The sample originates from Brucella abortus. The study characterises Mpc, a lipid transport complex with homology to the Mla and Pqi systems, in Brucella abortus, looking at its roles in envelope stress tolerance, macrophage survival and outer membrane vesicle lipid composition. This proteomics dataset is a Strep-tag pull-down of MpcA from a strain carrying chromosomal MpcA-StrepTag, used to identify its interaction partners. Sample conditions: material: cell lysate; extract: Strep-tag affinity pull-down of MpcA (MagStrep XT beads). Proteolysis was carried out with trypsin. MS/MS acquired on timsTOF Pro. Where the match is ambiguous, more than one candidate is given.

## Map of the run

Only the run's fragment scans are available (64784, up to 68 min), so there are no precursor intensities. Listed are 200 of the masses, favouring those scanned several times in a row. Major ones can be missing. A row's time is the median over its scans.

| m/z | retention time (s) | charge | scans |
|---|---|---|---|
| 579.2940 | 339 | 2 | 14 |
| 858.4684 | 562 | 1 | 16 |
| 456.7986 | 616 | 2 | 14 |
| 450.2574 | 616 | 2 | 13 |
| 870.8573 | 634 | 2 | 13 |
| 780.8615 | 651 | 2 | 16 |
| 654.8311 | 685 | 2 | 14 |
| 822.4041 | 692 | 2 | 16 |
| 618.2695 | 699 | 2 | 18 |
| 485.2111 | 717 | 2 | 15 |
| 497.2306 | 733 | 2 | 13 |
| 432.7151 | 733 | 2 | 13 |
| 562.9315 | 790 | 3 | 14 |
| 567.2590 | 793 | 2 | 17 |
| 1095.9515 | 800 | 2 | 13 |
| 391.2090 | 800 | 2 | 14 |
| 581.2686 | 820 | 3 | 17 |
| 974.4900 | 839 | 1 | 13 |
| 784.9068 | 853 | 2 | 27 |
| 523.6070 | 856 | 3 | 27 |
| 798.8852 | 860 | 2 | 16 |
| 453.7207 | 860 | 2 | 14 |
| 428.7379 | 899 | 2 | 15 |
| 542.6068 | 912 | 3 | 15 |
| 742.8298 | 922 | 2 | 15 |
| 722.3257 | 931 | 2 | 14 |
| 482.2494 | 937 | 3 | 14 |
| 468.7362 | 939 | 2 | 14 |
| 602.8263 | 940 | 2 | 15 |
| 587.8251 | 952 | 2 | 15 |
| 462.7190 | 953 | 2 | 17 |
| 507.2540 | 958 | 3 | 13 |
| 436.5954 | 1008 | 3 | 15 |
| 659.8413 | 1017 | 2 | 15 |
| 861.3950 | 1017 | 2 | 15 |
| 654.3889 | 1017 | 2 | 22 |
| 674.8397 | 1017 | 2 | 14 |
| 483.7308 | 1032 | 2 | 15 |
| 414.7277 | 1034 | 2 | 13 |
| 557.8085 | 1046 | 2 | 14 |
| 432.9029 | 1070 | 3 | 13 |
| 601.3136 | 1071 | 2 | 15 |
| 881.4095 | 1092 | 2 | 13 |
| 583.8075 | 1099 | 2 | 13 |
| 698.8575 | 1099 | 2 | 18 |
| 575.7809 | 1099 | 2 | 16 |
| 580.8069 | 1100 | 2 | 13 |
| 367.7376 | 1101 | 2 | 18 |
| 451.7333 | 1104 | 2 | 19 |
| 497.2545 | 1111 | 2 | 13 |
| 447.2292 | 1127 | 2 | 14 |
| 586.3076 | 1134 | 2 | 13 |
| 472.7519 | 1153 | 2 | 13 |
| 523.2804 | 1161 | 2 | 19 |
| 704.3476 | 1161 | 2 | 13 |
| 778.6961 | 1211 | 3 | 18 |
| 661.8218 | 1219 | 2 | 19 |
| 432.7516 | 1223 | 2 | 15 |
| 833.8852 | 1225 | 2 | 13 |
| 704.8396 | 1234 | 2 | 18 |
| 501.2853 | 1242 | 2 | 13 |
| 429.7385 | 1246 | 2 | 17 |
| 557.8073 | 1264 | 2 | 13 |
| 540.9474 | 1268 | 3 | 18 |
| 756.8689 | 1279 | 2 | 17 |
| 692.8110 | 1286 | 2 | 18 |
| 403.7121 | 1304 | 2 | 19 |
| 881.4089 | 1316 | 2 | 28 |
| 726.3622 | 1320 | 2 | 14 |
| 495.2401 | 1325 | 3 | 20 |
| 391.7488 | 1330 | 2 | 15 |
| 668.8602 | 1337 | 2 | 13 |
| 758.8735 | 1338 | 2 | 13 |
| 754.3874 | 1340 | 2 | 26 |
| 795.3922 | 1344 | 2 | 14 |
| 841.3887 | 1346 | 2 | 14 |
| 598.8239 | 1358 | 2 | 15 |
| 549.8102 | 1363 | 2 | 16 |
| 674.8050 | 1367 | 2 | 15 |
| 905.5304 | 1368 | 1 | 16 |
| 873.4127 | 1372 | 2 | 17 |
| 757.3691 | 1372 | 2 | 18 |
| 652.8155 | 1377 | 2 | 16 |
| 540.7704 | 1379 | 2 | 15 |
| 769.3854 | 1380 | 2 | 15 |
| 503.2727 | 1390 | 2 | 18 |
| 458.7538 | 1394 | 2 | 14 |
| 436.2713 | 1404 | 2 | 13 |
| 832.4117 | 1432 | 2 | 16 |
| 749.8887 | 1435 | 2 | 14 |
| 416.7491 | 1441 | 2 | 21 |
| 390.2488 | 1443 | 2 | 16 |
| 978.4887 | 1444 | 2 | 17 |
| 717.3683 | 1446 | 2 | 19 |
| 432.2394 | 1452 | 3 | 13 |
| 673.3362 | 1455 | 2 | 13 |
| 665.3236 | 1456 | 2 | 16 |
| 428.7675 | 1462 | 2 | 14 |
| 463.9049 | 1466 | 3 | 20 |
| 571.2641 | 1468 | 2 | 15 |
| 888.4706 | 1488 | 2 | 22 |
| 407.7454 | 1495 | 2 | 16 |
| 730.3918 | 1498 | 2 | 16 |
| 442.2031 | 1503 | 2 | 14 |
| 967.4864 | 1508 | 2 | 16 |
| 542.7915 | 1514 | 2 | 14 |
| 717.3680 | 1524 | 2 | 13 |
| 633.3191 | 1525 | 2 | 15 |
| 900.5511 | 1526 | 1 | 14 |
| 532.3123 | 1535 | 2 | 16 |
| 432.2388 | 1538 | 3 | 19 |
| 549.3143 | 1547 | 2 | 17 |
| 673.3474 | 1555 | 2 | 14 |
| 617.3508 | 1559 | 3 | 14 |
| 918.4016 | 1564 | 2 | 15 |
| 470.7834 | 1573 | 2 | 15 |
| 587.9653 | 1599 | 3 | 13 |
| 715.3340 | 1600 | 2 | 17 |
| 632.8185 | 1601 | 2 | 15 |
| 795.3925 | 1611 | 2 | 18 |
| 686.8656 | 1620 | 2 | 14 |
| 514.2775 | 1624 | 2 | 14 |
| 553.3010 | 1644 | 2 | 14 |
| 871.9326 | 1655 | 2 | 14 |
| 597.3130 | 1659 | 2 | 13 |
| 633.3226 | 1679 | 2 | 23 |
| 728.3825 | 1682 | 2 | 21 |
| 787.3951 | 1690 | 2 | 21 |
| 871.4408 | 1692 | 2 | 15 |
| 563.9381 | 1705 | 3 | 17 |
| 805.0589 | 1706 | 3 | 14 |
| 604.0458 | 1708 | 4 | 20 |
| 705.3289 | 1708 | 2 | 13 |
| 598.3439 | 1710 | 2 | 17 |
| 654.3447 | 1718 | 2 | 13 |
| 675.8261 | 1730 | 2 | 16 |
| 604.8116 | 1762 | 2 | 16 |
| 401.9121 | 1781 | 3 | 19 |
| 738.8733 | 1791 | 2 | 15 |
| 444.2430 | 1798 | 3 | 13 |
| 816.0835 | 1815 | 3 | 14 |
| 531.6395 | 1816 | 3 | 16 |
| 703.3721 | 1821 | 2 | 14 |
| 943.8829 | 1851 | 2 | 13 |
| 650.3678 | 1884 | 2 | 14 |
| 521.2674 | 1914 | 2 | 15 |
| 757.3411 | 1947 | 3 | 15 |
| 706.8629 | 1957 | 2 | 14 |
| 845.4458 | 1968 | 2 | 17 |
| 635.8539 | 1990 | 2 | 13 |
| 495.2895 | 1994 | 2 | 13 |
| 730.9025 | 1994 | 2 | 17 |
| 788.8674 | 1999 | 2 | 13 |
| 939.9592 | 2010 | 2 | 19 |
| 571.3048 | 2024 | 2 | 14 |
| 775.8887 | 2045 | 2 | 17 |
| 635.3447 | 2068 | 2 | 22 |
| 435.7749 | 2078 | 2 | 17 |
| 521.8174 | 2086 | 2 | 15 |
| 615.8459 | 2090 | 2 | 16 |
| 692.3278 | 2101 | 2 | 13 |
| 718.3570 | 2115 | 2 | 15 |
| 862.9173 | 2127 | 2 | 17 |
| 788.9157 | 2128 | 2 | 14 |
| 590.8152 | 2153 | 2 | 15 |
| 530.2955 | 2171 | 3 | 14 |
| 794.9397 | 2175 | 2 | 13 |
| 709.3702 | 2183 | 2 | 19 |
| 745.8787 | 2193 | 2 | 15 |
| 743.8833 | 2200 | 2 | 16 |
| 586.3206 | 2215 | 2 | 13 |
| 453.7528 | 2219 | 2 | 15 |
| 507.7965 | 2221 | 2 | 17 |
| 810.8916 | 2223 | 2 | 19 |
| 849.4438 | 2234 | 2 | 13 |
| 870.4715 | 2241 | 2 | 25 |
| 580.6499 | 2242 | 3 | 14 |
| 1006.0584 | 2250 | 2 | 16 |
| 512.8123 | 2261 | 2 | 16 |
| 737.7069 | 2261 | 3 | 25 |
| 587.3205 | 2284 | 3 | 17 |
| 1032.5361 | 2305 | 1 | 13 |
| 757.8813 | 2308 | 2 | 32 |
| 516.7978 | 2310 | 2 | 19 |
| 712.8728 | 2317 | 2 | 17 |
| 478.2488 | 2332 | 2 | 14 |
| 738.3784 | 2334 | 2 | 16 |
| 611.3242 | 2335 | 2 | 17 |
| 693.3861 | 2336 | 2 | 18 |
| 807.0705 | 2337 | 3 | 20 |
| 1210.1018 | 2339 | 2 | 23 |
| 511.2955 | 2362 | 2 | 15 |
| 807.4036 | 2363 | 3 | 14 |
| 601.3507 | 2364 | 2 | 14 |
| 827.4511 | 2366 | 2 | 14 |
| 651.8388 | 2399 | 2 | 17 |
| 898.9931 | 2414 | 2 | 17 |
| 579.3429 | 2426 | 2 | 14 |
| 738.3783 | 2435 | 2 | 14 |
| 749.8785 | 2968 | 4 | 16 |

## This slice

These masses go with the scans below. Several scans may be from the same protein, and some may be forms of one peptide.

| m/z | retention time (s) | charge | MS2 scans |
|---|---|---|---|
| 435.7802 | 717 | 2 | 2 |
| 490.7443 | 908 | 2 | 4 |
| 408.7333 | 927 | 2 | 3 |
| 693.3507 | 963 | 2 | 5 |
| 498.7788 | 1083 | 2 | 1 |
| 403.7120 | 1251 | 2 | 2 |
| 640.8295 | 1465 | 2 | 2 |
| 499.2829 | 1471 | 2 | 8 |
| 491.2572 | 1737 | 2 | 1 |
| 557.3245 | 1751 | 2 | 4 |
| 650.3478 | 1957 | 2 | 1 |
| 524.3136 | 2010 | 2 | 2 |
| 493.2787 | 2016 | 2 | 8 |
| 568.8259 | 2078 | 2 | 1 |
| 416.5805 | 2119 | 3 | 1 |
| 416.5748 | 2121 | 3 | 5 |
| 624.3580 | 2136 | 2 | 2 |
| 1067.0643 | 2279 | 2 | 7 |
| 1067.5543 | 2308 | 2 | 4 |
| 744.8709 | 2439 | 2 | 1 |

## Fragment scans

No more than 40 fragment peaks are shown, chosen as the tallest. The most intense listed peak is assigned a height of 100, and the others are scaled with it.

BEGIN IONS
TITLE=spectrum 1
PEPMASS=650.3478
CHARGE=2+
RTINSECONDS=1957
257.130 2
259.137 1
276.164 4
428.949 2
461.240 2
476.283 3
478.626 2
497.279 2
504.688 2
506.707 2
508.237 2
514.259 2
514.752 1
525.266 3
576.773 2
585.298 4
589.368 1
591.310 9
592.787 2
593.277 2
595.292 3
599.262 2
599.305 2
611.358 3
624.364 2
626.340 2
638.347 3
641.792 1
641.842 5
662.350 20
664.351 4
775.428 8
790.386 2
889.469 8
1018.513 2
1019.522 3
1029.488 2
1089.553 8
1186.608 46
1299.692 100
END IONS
Likeliest peptide: LPAENIADSITR (confident, 99%)
Source protein: Enoyl-CoA hydratase/isomerase family protein (BruAb1_0434, Q57EV4)
Fragment annotation:
prec 1299.692
y11 1186.608
y6 662.350
y5 591.310
y10 1089.553
y8 889.469
y7 775.428
prec-NH3^2 641.842
y11-NH3^2 585.298
y2 276.164
b5 525.266
y4 476.283
b6 638.347
y9 1018.513
b5-NH3 508.237
y2-NH3 259.137

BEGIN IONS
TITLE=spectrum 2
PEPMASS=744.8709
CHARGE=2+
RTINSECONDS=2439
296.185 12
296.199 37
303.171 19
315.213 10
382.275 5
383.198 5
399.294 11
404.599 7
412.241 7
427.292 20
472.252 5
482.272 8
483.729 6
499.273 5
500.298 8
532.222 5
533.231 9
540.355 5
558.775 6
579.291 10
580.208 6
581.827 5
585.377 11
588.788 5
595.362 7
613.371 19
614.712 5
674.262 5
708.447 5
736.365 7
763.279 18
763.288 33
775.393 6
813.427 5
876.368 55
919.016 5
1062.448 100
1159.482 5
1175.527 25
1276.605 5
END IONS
Likeliest peptide: ITVIWIDDDDQR (probable, 90%)
Source protein: Uncharacterized protein (BruAb2_0188, Q579Q2)
Fragment annotation:
y8 1062.448
y7 876.368
b3-H2O 296.199
y6 763.288
y9 1175.527
b4 427.292
b5 613.371
a4 399.294
a5 585.377
y4 533.231
b5-H2O 595.362
b6-H2O 708.447

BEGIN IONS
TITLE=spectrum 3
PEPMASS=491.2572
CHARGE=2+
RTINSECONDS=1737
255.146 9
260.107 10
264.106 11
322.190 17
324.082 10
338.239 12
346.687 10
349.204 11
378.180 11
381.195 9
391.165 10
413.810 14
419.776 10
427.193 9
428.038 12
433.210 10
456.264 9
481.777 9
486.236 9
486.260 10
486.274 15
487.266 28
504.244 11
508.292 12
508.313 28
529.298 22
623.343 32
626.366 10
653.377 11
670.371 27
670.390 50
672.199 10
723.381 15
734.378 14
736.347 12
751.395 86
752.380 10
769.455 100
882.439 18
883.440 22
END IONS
Likeliest peptide: VMQDFLTK (confident, 99%)
Source protein: RbsB-1, ribose ABC transporter (rbsB-1, Q57EI7)
Fragment annotation:
y6 751.395
y5 623.343
y4 508.313
y7 882.439
y6-NH3 734.378
internal QDFL 504.244
y7-NH3^2 433.210

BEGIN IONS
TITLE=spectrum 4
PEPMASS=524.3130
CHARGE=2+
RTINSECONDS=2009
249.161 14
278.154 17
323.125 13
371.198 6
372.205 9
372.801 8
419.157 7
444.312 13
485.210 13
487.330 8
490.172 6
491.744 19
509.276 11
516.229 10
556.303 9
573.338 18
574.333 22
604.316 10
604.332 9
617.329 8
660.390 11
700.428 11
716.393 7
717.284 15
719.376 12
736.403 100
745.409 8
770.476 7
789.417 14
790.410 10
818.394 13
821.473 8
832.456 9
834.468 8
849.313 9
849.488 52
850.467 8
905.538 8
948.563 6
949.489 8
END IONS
Likeliest peptide: VVIYEGIVR (confident, 99%)
Source protein: exopolyphosphatase (BruAb1_0766, Q57E00)
Fragment annotation:
y6 736.403
y7 849.488
y5 573.338
y6-NH3 719.376
y7-NH3 832.456
b5 604.332
y8 948.563

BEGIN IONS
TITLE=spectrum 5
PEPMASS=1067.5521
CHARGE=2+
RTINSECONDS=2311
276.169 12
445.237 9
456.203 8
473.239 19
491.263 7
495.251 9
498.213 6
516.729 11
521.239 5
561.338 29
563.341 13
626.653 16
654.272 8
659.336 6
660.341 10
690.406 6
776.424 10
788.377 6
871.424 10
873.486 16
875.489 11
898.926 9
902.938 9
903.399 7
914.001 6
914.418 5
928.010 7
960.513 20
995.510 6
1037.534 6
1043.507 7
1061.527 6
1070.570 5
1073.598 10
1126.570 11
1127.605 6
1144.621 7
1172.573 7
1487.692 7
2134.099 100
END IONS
Likeliest peptide: SGTNIN[+0.9840]VTTTALSPSQPVAFK (likely, 80%); or SGTN[+0.9840]INVTTTALSPSQPVAFK (unlikely, 5%)
Positional isomers that this scan does not fully resolve.
Source protein: Invasion protein B homolog BruAb1_0366 (BruAb1_0366, Q57F20)
Fragment annotation (top candidate):
prec 2134.099
y5 561.338
y9 960.513
b5 473.239
y8 873.486
y2-H2O 276.169
b9-H2O 871.424
y7 776.424
y10 1073.598
a5 445.237
b5-NH3 456.203
b11-H2O 1043.507
y11 1144.621
b8 788.377
y11-NH3 1127.605
y19^2 995.510
b11 1061.527

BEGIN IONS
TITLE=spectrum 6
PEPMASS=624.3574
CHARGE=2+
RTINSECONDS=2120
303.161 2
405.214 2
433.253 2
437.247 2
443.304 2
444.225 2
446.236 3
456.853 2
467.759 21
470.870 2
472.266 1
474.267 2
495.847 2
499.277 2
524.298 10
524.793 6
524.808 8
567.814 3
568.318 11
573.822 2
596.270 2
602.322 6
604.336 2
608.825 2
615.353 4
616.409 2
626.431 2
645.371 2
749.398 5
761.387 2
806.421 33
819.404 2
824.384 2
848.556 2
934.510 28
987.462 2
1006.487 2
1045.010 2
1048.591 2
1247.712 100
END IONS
Likeliest peptide: ISLKGFGAALDR (confident, 99%)
Source protein: Invasion protein B homolog BruAb1_0366 (BruAb1_0366, Q57F20)
Fragment annotation:
prec 1247.712
y8 806.421
y9 934.510
y9^2 467.759
y10^2 524.298
y6 602.322
y7 749.398
prec-H2O^2 615.353
y11^2 567.814
y4 474.267

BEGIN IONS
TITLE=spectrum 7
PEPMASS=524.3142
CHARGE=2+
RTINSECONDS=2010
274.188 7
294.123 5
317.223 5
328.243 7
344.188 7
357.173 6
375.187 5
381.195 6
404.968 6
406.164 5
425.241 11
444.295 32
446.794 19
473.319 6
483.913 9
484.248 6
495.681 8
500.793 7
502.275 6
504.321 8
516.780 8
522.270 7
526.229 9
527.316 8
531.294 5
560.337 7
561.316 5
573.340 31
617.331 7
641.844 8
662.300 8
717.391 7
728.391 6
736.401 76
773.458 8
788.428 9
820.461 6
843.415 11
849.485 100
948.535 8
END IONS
The same precursor as scan 4 and at about the same time. Shared peaks include that scan's y5, y6 and y7.
Likeliest peptide: VVIYEGIVR (confident, 99%)
Source protein: exopolyphosphatase (BruAb1_0766, Q57E00)
Fragment annotation:
y7 849.485
y6 736.401
y4 444.295
y5 573.340
y7^2 425.241
y2 274.188

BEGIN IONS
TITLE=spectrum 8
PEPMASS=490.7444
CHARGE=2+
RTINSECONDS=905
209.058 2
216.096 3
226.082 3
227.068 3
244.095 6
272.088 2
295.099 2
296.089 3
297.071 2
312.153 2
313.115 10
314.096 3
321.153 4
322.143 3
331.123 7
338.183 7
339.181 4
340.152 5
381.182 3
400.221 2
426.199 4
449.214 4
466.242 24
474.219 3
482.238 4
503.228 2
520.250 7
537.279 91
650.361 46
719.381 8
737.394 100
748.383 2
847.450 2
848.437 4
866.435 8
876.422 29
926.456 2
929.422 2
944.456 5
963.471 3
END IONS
Likeliest peptide: NESIAQYR (confident, 99%)
Source protein: Uncharacterized protein (BruAb2_0188, Q579Q2)
Fragment annotation:
y6 737.394
y4 537.279
y5 650.361
y3 466.242
b3-H2O 313.115
y6-H2O 719.381
y7 866.435
y4-NH3 520.250
y2 338.183
b3 331.123
b2 244.095
y7-H2O 848.437
y2-NH3 321.153
y3-NH3 449.214
b4-H2O 426.199
b2-H2O 226.082
a2 216.096
b2-NH3 227.068
b3-NH3 314.096
internal SIAQ 400.221

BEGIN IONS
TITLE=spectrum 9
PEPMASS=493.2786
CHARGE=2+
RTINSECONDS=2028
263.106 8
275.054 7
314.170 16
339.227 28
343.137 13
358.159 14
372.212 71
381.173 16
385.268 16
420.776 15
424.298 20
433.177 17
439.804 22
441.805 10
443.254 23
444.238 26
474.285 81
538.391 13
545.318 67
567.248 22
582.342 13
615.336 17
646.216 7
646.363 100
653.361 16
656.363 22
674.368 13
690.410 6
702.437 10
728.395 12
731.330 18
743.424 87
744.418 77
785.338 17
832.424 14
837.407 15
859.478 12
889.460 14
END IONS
Likeliest peptide: IEPTAWIR (confident, 99%)
Source protein: Uncharacterized protein (BruAb2_0188, Q579Q2)
Fragment annotation:
y5 646.363
y6 743.424
y3 474.285
y6^2 372.212
y4 545.318

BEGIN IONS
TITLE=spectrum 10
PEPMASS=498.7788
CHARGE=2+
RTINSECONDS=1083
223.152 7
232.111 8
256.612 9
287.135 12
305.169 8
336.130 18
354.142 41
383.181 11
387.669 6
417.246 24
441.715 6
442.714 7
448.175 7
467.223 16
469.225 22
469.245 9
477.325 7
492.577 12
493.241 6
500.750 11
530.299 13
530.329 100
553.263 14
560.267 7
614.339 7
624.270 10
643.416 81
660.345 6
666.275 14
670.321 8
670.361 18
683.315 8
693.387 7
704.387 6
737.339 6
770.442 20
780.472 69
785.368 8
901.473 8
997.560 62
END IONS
Likeliest peptide: SEHILIER (confident, 99%)
Source protein: Enoyl-CoA hydratase/isomerase family protein (BruAb1_0434, Q57EV4)
Fragment annotation:
y4 530.329
y5 643.416
y6 780.472
b3 354.142
y3 417.246
b3-H2O 336.130
b4 467.223
y2-NH3 287.135
b6 693.387

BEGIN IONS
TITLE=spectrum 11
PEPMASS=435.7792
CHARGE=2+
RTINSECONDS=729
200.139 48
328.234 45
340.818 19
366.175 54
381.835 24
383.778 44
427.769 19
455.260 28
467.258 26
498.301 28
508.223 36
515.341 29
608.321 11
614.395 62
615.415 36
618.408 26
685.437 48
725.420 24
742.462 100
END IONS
Likeliest peptide: KGAVQVIR (probable, 90%)
Source protein: Enoyl-CoA hydratase/isomerase family protein (BruAb1_0434, Q57EV4)
Fragment annotation:
y7 742.462
y5 614.395
y6 685.437
y4-NH3 498.301
b5-NH3 467.258
y7-NH3 725.420

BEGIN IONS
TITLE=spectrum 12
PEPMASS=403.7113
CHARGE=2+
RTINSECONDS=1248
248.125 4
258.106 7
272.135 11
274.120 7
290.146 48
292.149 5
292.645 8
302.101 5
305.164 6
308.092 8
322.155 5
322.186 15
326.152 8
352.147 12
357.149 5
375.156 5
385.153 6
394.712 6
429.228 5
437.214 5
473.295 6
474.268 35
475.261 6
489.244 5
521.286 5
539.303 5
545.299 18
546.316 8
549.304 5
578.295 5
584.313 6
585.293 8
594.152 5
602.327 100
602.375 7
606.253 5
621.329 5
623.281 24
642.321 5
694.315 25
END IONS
Likeliest peptide: GFGAALDR (confident, 99%)
Source protein: Invasion protein B homolog BruAb1_0366 (BruAb1_0366, Q57F20)
Fragment annotation:
y6 602.327
y2 290.146
y4 474.268
y5 545.299
y2-H2O 272.135
y6-NH3 585.293
y6-H2O 584.313
prec-H2O^2 394.712

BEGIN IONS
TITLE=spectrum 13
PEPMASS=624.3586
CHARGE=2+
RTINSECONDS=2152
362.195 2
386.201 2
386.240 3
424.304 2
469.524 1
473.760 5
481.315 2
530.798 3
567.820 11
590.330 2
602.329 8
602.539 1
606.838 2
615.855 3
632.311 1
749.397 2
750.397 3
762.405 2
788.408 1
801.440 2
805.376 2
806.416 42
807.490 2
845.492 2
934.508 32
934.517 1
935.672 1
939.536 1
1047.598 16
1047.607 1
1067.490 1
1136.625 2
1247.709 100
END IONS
Same precursor as scan 6. Recurring here: that scan's y6, y7, y8, y9 and y11^2.
Likeliest peptide: ISLKGFGAALDR (confident, 99%)
Source protein: Invasion protein B homolog BruAb1_0366 (BruAb1_0366, Q57F20)
Fragment annotation:
prec 1247.709
y8 806.416
y9 934.508
y10 1047.598
y11^2 567.820
y6 602.329
prec-NH3^2 615.855
internal SLKG 386.240
y3-NH3 386.201
y7 749.397
b9 845.492
b5-H2O 481.315
y8-H2O 788.408

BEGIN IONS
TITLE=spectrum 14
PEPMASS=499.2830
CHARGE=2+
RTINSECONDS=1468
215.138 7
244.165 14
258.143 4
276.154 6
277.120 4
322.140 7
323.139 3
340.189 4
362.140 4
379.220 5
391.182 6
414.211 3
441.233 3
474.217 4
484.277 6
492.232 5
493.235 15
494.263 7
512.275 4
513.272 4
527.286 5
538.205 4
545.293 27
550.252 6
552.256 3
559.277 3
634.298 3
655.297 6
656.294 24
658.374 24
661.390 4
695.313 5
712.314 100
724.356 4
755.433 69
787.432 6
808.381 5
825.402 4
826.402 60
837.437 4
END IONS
Likeliest peptide: ELPIETAPK (confident, 99%)
Source protein: Uncharacterized protein (BruAb2_0188, Q579Q2)
Fragment annotation:
y7 755.433
y5 545.293
y6 658.374
y2 244.165
a2 215.138
y5-H2O 527.286
internal PIETA 512.275
b3 340.189
internal PIET 441.233
Looks chimeric with: GILGYTDEK, charge 2, m/z 498.26; its peaks: y2 276.154, y3 391.182, y4 492.232, y5 655.297, y6 712.314, y7 825.402

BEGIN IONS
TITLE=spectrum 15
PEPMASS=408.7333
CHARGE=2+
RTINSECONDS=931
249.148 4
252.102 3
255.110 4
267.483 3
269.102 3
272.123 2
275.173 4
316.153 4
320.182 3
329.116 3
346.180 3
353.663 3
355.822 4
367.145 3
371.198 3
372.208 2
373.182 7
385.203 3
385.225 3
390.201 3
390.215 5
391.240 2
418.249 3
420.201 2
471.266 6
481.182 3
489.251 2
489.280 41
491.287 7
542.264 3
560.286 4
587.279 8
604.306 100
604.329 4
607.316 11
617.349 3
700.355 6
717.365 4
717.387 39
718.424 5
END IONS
Likeliest peptide: VLDVTNR (confident, 99%)
Source protein: NADH-ubiquinone oxidoreductase chain 5 (nuoL, Q57DU0)
Fragment annotation:
y5 604.306
y4 489.280
y6 717.387
y5-NH3 587.279
y3-NH3 373.182
y4-H2O 471.266
y6-NH3 700.355
y3 390.215
internal DVT 316.153

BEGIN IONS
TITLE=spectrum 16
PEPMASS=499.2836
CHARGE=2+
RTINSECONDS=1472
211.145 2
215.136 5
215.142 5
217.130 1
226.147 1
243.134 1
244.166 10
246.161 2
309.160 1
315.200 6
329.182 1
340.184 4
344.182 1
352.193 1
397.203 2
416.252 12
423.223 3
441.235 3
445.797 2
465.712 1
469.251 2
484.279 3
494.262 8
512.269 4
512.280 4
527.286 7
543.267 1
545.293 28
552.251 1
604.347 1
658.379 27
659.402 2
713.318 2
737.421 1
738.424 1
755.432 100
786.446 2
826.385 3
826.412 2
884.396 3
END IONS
Same precursor as scan 14 and at about the same time. Shared peaks include scan 14's b3, y2, y5, y6 and y7.
Likeliest peptide: ELPIETAPK (confident, 99%)
Source protein: Uncharacterized protein (BruAb2_0188, Q579Q2)
Fragment annotation:
y7 755.432
y5 545.293
y6 658.379
y4 416.252
y2 244.166
y5-H2O 527.286
y3 315.200
b3 340.184
internal PIETA 512.269
internal PIET 441.235
internal LP 211.145
b2 243.134
y7-H2O 737.421
internal IET 344.182

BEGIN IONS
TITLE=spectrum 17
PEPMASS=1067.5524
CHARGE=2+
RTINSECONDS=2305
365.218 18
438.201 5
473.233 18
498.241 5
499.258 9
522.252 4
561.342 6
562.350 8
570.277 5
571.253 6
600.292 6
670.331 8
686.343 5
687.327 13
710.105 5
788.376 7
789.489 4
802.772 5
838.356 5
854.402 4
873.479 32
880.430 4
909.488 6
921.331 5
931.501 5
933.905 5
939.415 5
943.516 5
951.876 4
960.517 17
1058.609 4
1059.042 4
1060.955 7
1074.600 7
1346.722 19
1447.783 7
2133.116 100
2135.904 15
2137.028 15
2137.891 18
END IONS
Likeliest peptide: SGTNIN[+0.9840]VTTTALSPSQPVAFK (probable, 85%)
Source protein: Invasion protein B homolog BruAb1_0366 (BruAb1_0366, Q57F20)
Fragment annotation:
y8 873.479
y13 1346.722
y3 365.218
b5 473.233
y9 960.517
b7 687.327
b8 788.376
y14 1447.783
y5 561.342
prec-NH3^2 1059.042

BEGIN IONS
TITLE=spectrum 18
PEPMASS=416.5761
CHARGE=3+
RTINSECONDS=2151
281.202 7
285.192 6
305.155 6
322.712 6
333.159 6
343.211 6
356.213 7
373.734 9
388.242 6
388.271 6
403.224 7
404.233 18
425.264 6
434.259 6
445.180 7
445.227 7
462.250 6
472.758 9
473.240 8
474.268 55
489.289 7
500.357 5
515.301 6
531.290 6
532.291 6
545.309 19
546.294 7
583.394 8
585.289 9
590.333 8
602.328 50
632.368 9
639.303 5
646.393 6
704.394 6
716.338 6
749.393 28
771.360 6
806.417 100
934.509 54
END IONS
Same neutral mass as scan 13, at another charge and at about the same time. The peaks in common include scan 13's y6, y7, y8 and y9.
Likeliest peptide: ISLKGFGAALDR (confident, 99%)
Source protein: Invasion protein B homolog BruAb1_0366 (BruAb1_0366, Q57F20)
Fragment annotation:
y8 806.417
y4 474.268
y9 934.509
y6 602.328
y7 749.393
y5 545.309
y3 403.224
b6 646.393
b7-H2O^2 343.211
y10-H2O^2 515.301
internal GFGA 333.159

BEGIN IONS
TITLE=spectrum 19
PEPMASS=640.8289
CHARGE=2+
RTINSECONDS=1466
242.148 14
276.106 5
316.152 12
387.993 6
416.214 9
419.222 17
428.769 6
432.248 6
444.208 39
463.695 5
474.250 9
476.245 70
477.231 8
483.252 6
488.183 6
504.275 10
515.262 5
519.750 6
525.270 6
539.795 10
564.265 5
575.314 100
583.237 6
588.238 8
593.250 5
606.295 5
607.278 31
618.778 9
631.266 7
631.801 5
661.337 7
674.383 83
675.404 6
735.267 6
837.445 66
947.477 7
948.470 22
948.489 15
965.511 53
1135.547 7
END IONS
Likeliest peptide: SDIQYVVGGAGSK (confident, 99%)
Source protein: RbsB-1, ribose ABC transporter (rbsB-1, Q57EI7)
Fragment annotation:
y7 575.314
y8 674.383
y6 476.245
y9 837.445
y10 965.511
b4 444.208
b5 607.278
y10-NH3 948.470
y5 419.222
internal IQ 242.148
b3 316.152
y11^2 539.795
y10-H2O^2 474.250
a4 416.214
y10-H2O 947.477
y10^2 483.252

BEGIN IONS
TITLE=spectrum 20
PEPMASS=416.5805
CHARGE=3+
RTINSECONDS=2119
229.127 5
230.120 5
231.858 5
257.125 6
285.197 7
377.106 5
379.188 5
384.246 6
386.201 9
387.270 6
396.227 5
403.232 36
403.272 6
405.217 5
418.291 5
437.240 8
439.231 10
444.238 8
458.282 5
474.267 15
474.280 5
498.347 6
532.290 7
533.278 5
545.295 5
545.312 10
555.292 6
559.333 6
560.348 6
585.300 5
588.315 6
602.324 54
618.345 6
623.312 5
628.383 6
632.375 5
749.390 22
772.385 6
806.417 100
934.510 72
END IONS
Same precursor as scan 18. Shared peaks include scan 18's y3, y4, y5, y6, y7, y8 and y9.
Likeliest peptide: ISLKGFGAALDR (probable, 90%)
Source protein: Invasion protein B homolog BruAb1_0366 (BruAb1_0366, Q57F20)
Fragment annotation:
y8 806.417
y9 934.510
y6 602.324
y3 403.232
y7 749.390
y4 474.267
y5 545.312
y3-NH3 386.201
b6-H2O 628.383
y6-NH3 585.300
y4-NH3^2 229.127

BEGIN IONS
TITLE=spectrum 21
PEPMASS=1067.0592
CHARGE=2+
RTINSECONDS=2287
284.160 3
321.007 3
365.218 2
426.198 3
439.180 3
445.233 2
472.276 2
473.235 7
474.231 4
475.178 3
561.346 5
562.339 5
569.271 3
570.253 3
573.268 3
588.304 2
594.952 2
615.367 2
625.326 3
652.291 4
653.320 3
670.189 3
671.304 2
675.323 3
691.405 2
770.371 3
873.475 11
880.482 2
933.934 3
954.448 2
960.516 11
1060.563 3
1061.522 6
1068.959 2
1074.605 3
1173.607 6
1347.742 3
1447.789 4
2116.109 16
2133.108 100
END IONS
Compared with scan 17, the neutral mass is about 0.99 Da lighter. The peaks in common include scan 17's b5, y3, y5, y8, y9 and y14.
Likeliest peptide: SGTNINVTTTALSPSQPVAFK (probable, 90%)
Source protein: Invasion protein B homolog BruAb1_0366 (BruAb1_0366, Q57F20)
Fragment annotation:
prec 2133.108
y9 960.516
y8 873.475
b5 473.235
b12 1173.607
y5 561.346
y14 1447.789
b6-H2O 569.271
b8-NH3 770.371
b6-NH3 570.253
y3 365.218

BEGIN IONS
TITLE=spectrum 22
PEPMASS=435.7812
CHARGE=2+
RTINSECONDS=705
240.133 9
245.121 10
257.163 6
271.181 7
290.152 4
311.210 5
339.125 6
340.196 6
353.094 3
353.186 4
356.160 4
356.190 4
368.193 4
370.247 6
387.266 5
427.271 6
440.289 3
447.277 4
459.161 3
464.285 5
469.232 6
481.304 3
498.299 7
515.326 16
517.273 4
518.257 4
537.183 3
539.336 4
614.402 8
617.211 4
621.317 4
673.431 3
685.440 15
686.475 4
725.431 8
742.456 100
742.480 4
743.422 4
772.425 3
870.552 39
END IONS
Same precursor as scan 11 and at about the same time. Shared peaks include that scan's y5, y6 and y7.
Likeliest peptide: KGAVQVIR (confident, 99%)
Source protein: Enoyl-CoA hydratase/isomerase family protein (BruAb1_0434, Q57EV4)
Fragment annotation:
y7 742.456
prec 870.552
y4 515.326
y6 685.440
b3-NH3 240.133
y7-NH3 725.431
y5 614.402
y4-NH3 498.299
y2-NH3 271.181
b3 257.163
prec-NH3^2 427.271
y3-NH3 370.247
y3 387.266
internal VQVI 440.289

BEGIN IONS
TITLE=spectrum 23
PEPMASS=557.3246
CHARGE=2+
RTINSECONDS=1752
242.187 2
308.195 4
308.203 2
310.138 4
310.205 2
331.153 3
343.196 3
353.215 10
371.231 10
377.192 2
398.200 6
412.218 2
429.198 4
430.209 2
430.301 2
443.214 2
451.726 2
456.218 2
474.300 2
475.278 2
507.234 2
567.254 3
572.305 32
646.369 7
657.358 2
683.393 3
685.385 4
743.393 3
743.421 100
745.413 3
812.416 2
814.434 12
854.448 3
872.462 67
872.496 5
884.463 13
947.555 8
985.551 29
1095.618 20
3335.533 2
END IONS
Likeliest peptide: KIEPTAWIR (confident, 99%)
Source protein: Uncharacterized protein (BruAb2_0188, Q579Q2)
Fragment annotation:
y6 743.421
y7 872.462
y8 985.551
b3 371.231
b3-H2O 353.215
y5 646.369
y7-H2O 854.448
b2 242.187
Looks chimeric with: DLAEIPDNVK, charge 2, m/z 557.29; its peaks: b4 429.198, y5 572.305, y6 685.385, y7 814.434

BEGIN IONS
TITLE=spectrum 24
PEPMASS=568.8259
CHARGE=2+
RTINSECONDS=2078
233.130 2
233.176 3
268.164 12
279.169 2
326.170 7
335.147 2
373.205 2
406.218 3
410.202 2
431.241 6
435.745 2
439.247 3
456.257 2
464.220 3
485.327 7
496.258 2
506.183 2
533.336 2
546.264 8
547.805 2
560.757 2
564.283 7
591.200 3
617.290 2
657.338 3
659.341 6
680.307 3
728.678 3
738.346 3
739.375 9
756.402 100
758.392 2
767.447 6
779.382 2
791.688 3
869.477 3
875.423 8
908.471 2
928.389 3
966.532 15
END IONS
Likeliest peptide: GLPIPIDQQR (confident, 99%)
Source protein: RbsB-1, ribose ABC transporter (rbsB-1, Q57EI7)
Fragment annotation:
y6 756.402
y8 966.532
b3 268.164
y6-NH3 739.375
y4 546.264
internal PID 326.170
y3 431.241
y5 659.341
y7 869.477

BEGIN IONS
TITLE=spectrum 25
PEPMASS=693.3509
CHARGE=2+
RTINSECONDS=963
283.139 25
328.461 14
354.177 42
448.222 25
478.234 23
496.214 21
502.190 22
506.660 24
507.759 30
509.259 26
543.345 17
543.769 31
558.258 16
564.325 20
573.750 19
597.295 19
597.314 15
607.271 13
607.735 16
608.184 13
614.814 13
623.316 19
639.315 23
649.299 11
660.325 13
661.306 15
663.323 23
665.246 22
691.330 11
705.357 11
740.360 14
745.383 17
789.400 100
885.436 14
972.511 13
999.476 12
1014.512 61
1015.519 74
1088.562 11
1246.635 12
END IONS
Likeliest peptide: AAGTAPQPLSESEK (possible, 60%)
Source protein: Cytochrome c-type biogenesis protein (ccmh, Q57ED0), if the peptide is right
Fragment annotation:
y7 789.400
y9 M+1 1015.519
y9 1014.512
b5-H2O 354.177
y9^2 507.759
b4-H2O 283.139
b7 597.295

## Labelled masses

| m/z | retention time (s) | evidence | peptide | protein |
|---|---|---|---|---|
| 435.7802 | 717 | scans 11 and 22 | KGAVQVIR | Enoyl-CoA hydratase/isomerase family protein (Q57EV4) |
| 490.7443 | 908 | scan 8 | NESIAQYR | Uncharacterized protein (Q579Q2) |
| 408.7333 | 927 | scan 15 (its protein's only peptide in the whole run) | VLDVTNR | nuoL (rests on one peptide) |
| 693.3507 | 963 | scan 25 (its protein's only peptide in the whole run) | AAGTAPQPLSESEK (uncertain) | ccmh, if the peptide is right (rests on one peptide) |
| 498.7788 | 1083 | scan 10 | SEHILIER | Enoyl-CoA hydratase/isomerase family protein (Q57EV4) |
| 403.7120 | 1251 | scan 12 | GFGAALDR | BruAb1_0366 |
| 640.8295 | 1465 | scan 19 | SDIQYVVGGAGSK | rbsB-1 |
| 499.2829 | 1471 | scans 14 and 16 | ELPIETAPK | Uncharacterized protein (Q579Q2) |
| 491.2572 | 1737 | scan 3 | VMQDFLTK | rbsB-1 |
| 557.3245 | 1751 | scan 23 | KIEPTAWIR | Uncharacterized protein (Q579Q2) |
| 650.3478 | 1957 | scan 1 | LPAENIADSITR | Enoyl-CoA hydratase/isomerase family protein (Q57EV4) |
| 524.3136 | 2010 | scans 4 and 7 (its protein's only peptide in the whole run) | VVIYEGIVR | exopolyphosphatase (Q57E00) (rests on one peptide) |
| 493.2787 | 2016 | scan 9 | IEPTAWIR | Uncharacterized protein (Q579Q2) |
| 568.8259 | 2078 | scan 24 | GLPIPIDQQR | rbsB-1 |
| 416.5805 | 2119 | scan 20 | ISLKGFGAALDR | BruAb1_0366 |
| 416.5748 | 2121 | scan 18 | ISLKGFGAALDR | BruAb1_0366 |
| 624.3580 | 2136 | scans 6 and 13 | ISLKGFGAALDR | BruAb1_0366 |
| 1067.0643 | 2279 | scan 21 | SGTNINVTTTALSPSQPVAFK | BruAb1_0366 |
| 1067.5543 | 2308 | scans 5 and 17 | SGTNIN[+0.9840]VTTTALSPSQPVAFK | BruAb1_0366 |
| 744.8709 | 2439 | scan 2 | ITVIWIDDDDQR | Uncharacterized protein (Q579Q2) |

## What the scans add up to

- Scans 1, 10, 11 and 22: 3 peptides of Enoyl-CoA hydratase/isomerase family protein (BruAb1_0434, Q57EV4). These scans cover residues 2-17 and 213-224 of its 250 residues.
- Scans 2, 8, 9, 14, 16 and 23: 5 peptides of Uncharacterized protein (BruAb2_0188, Q579Q2). These scans cover residues 4-12, 17-36 and 66-74 of its 84 residues.
- Scans 3, 19 and 24: 3 peptides of RbsB-1, ribose ABC transporter (rbsB-1, Q57EI7). These scans cover residues 166-175, 206-213 and 241-253 of its 320 residues.
- Scans 5, 6, 12, 13, 17, 18, 20 and 21: 3 peptides of Invasion protein B homolog BruAb1_0366 (BruAb1_0366, Q57F20). These scans cover residues 135-167 of its 173 residues.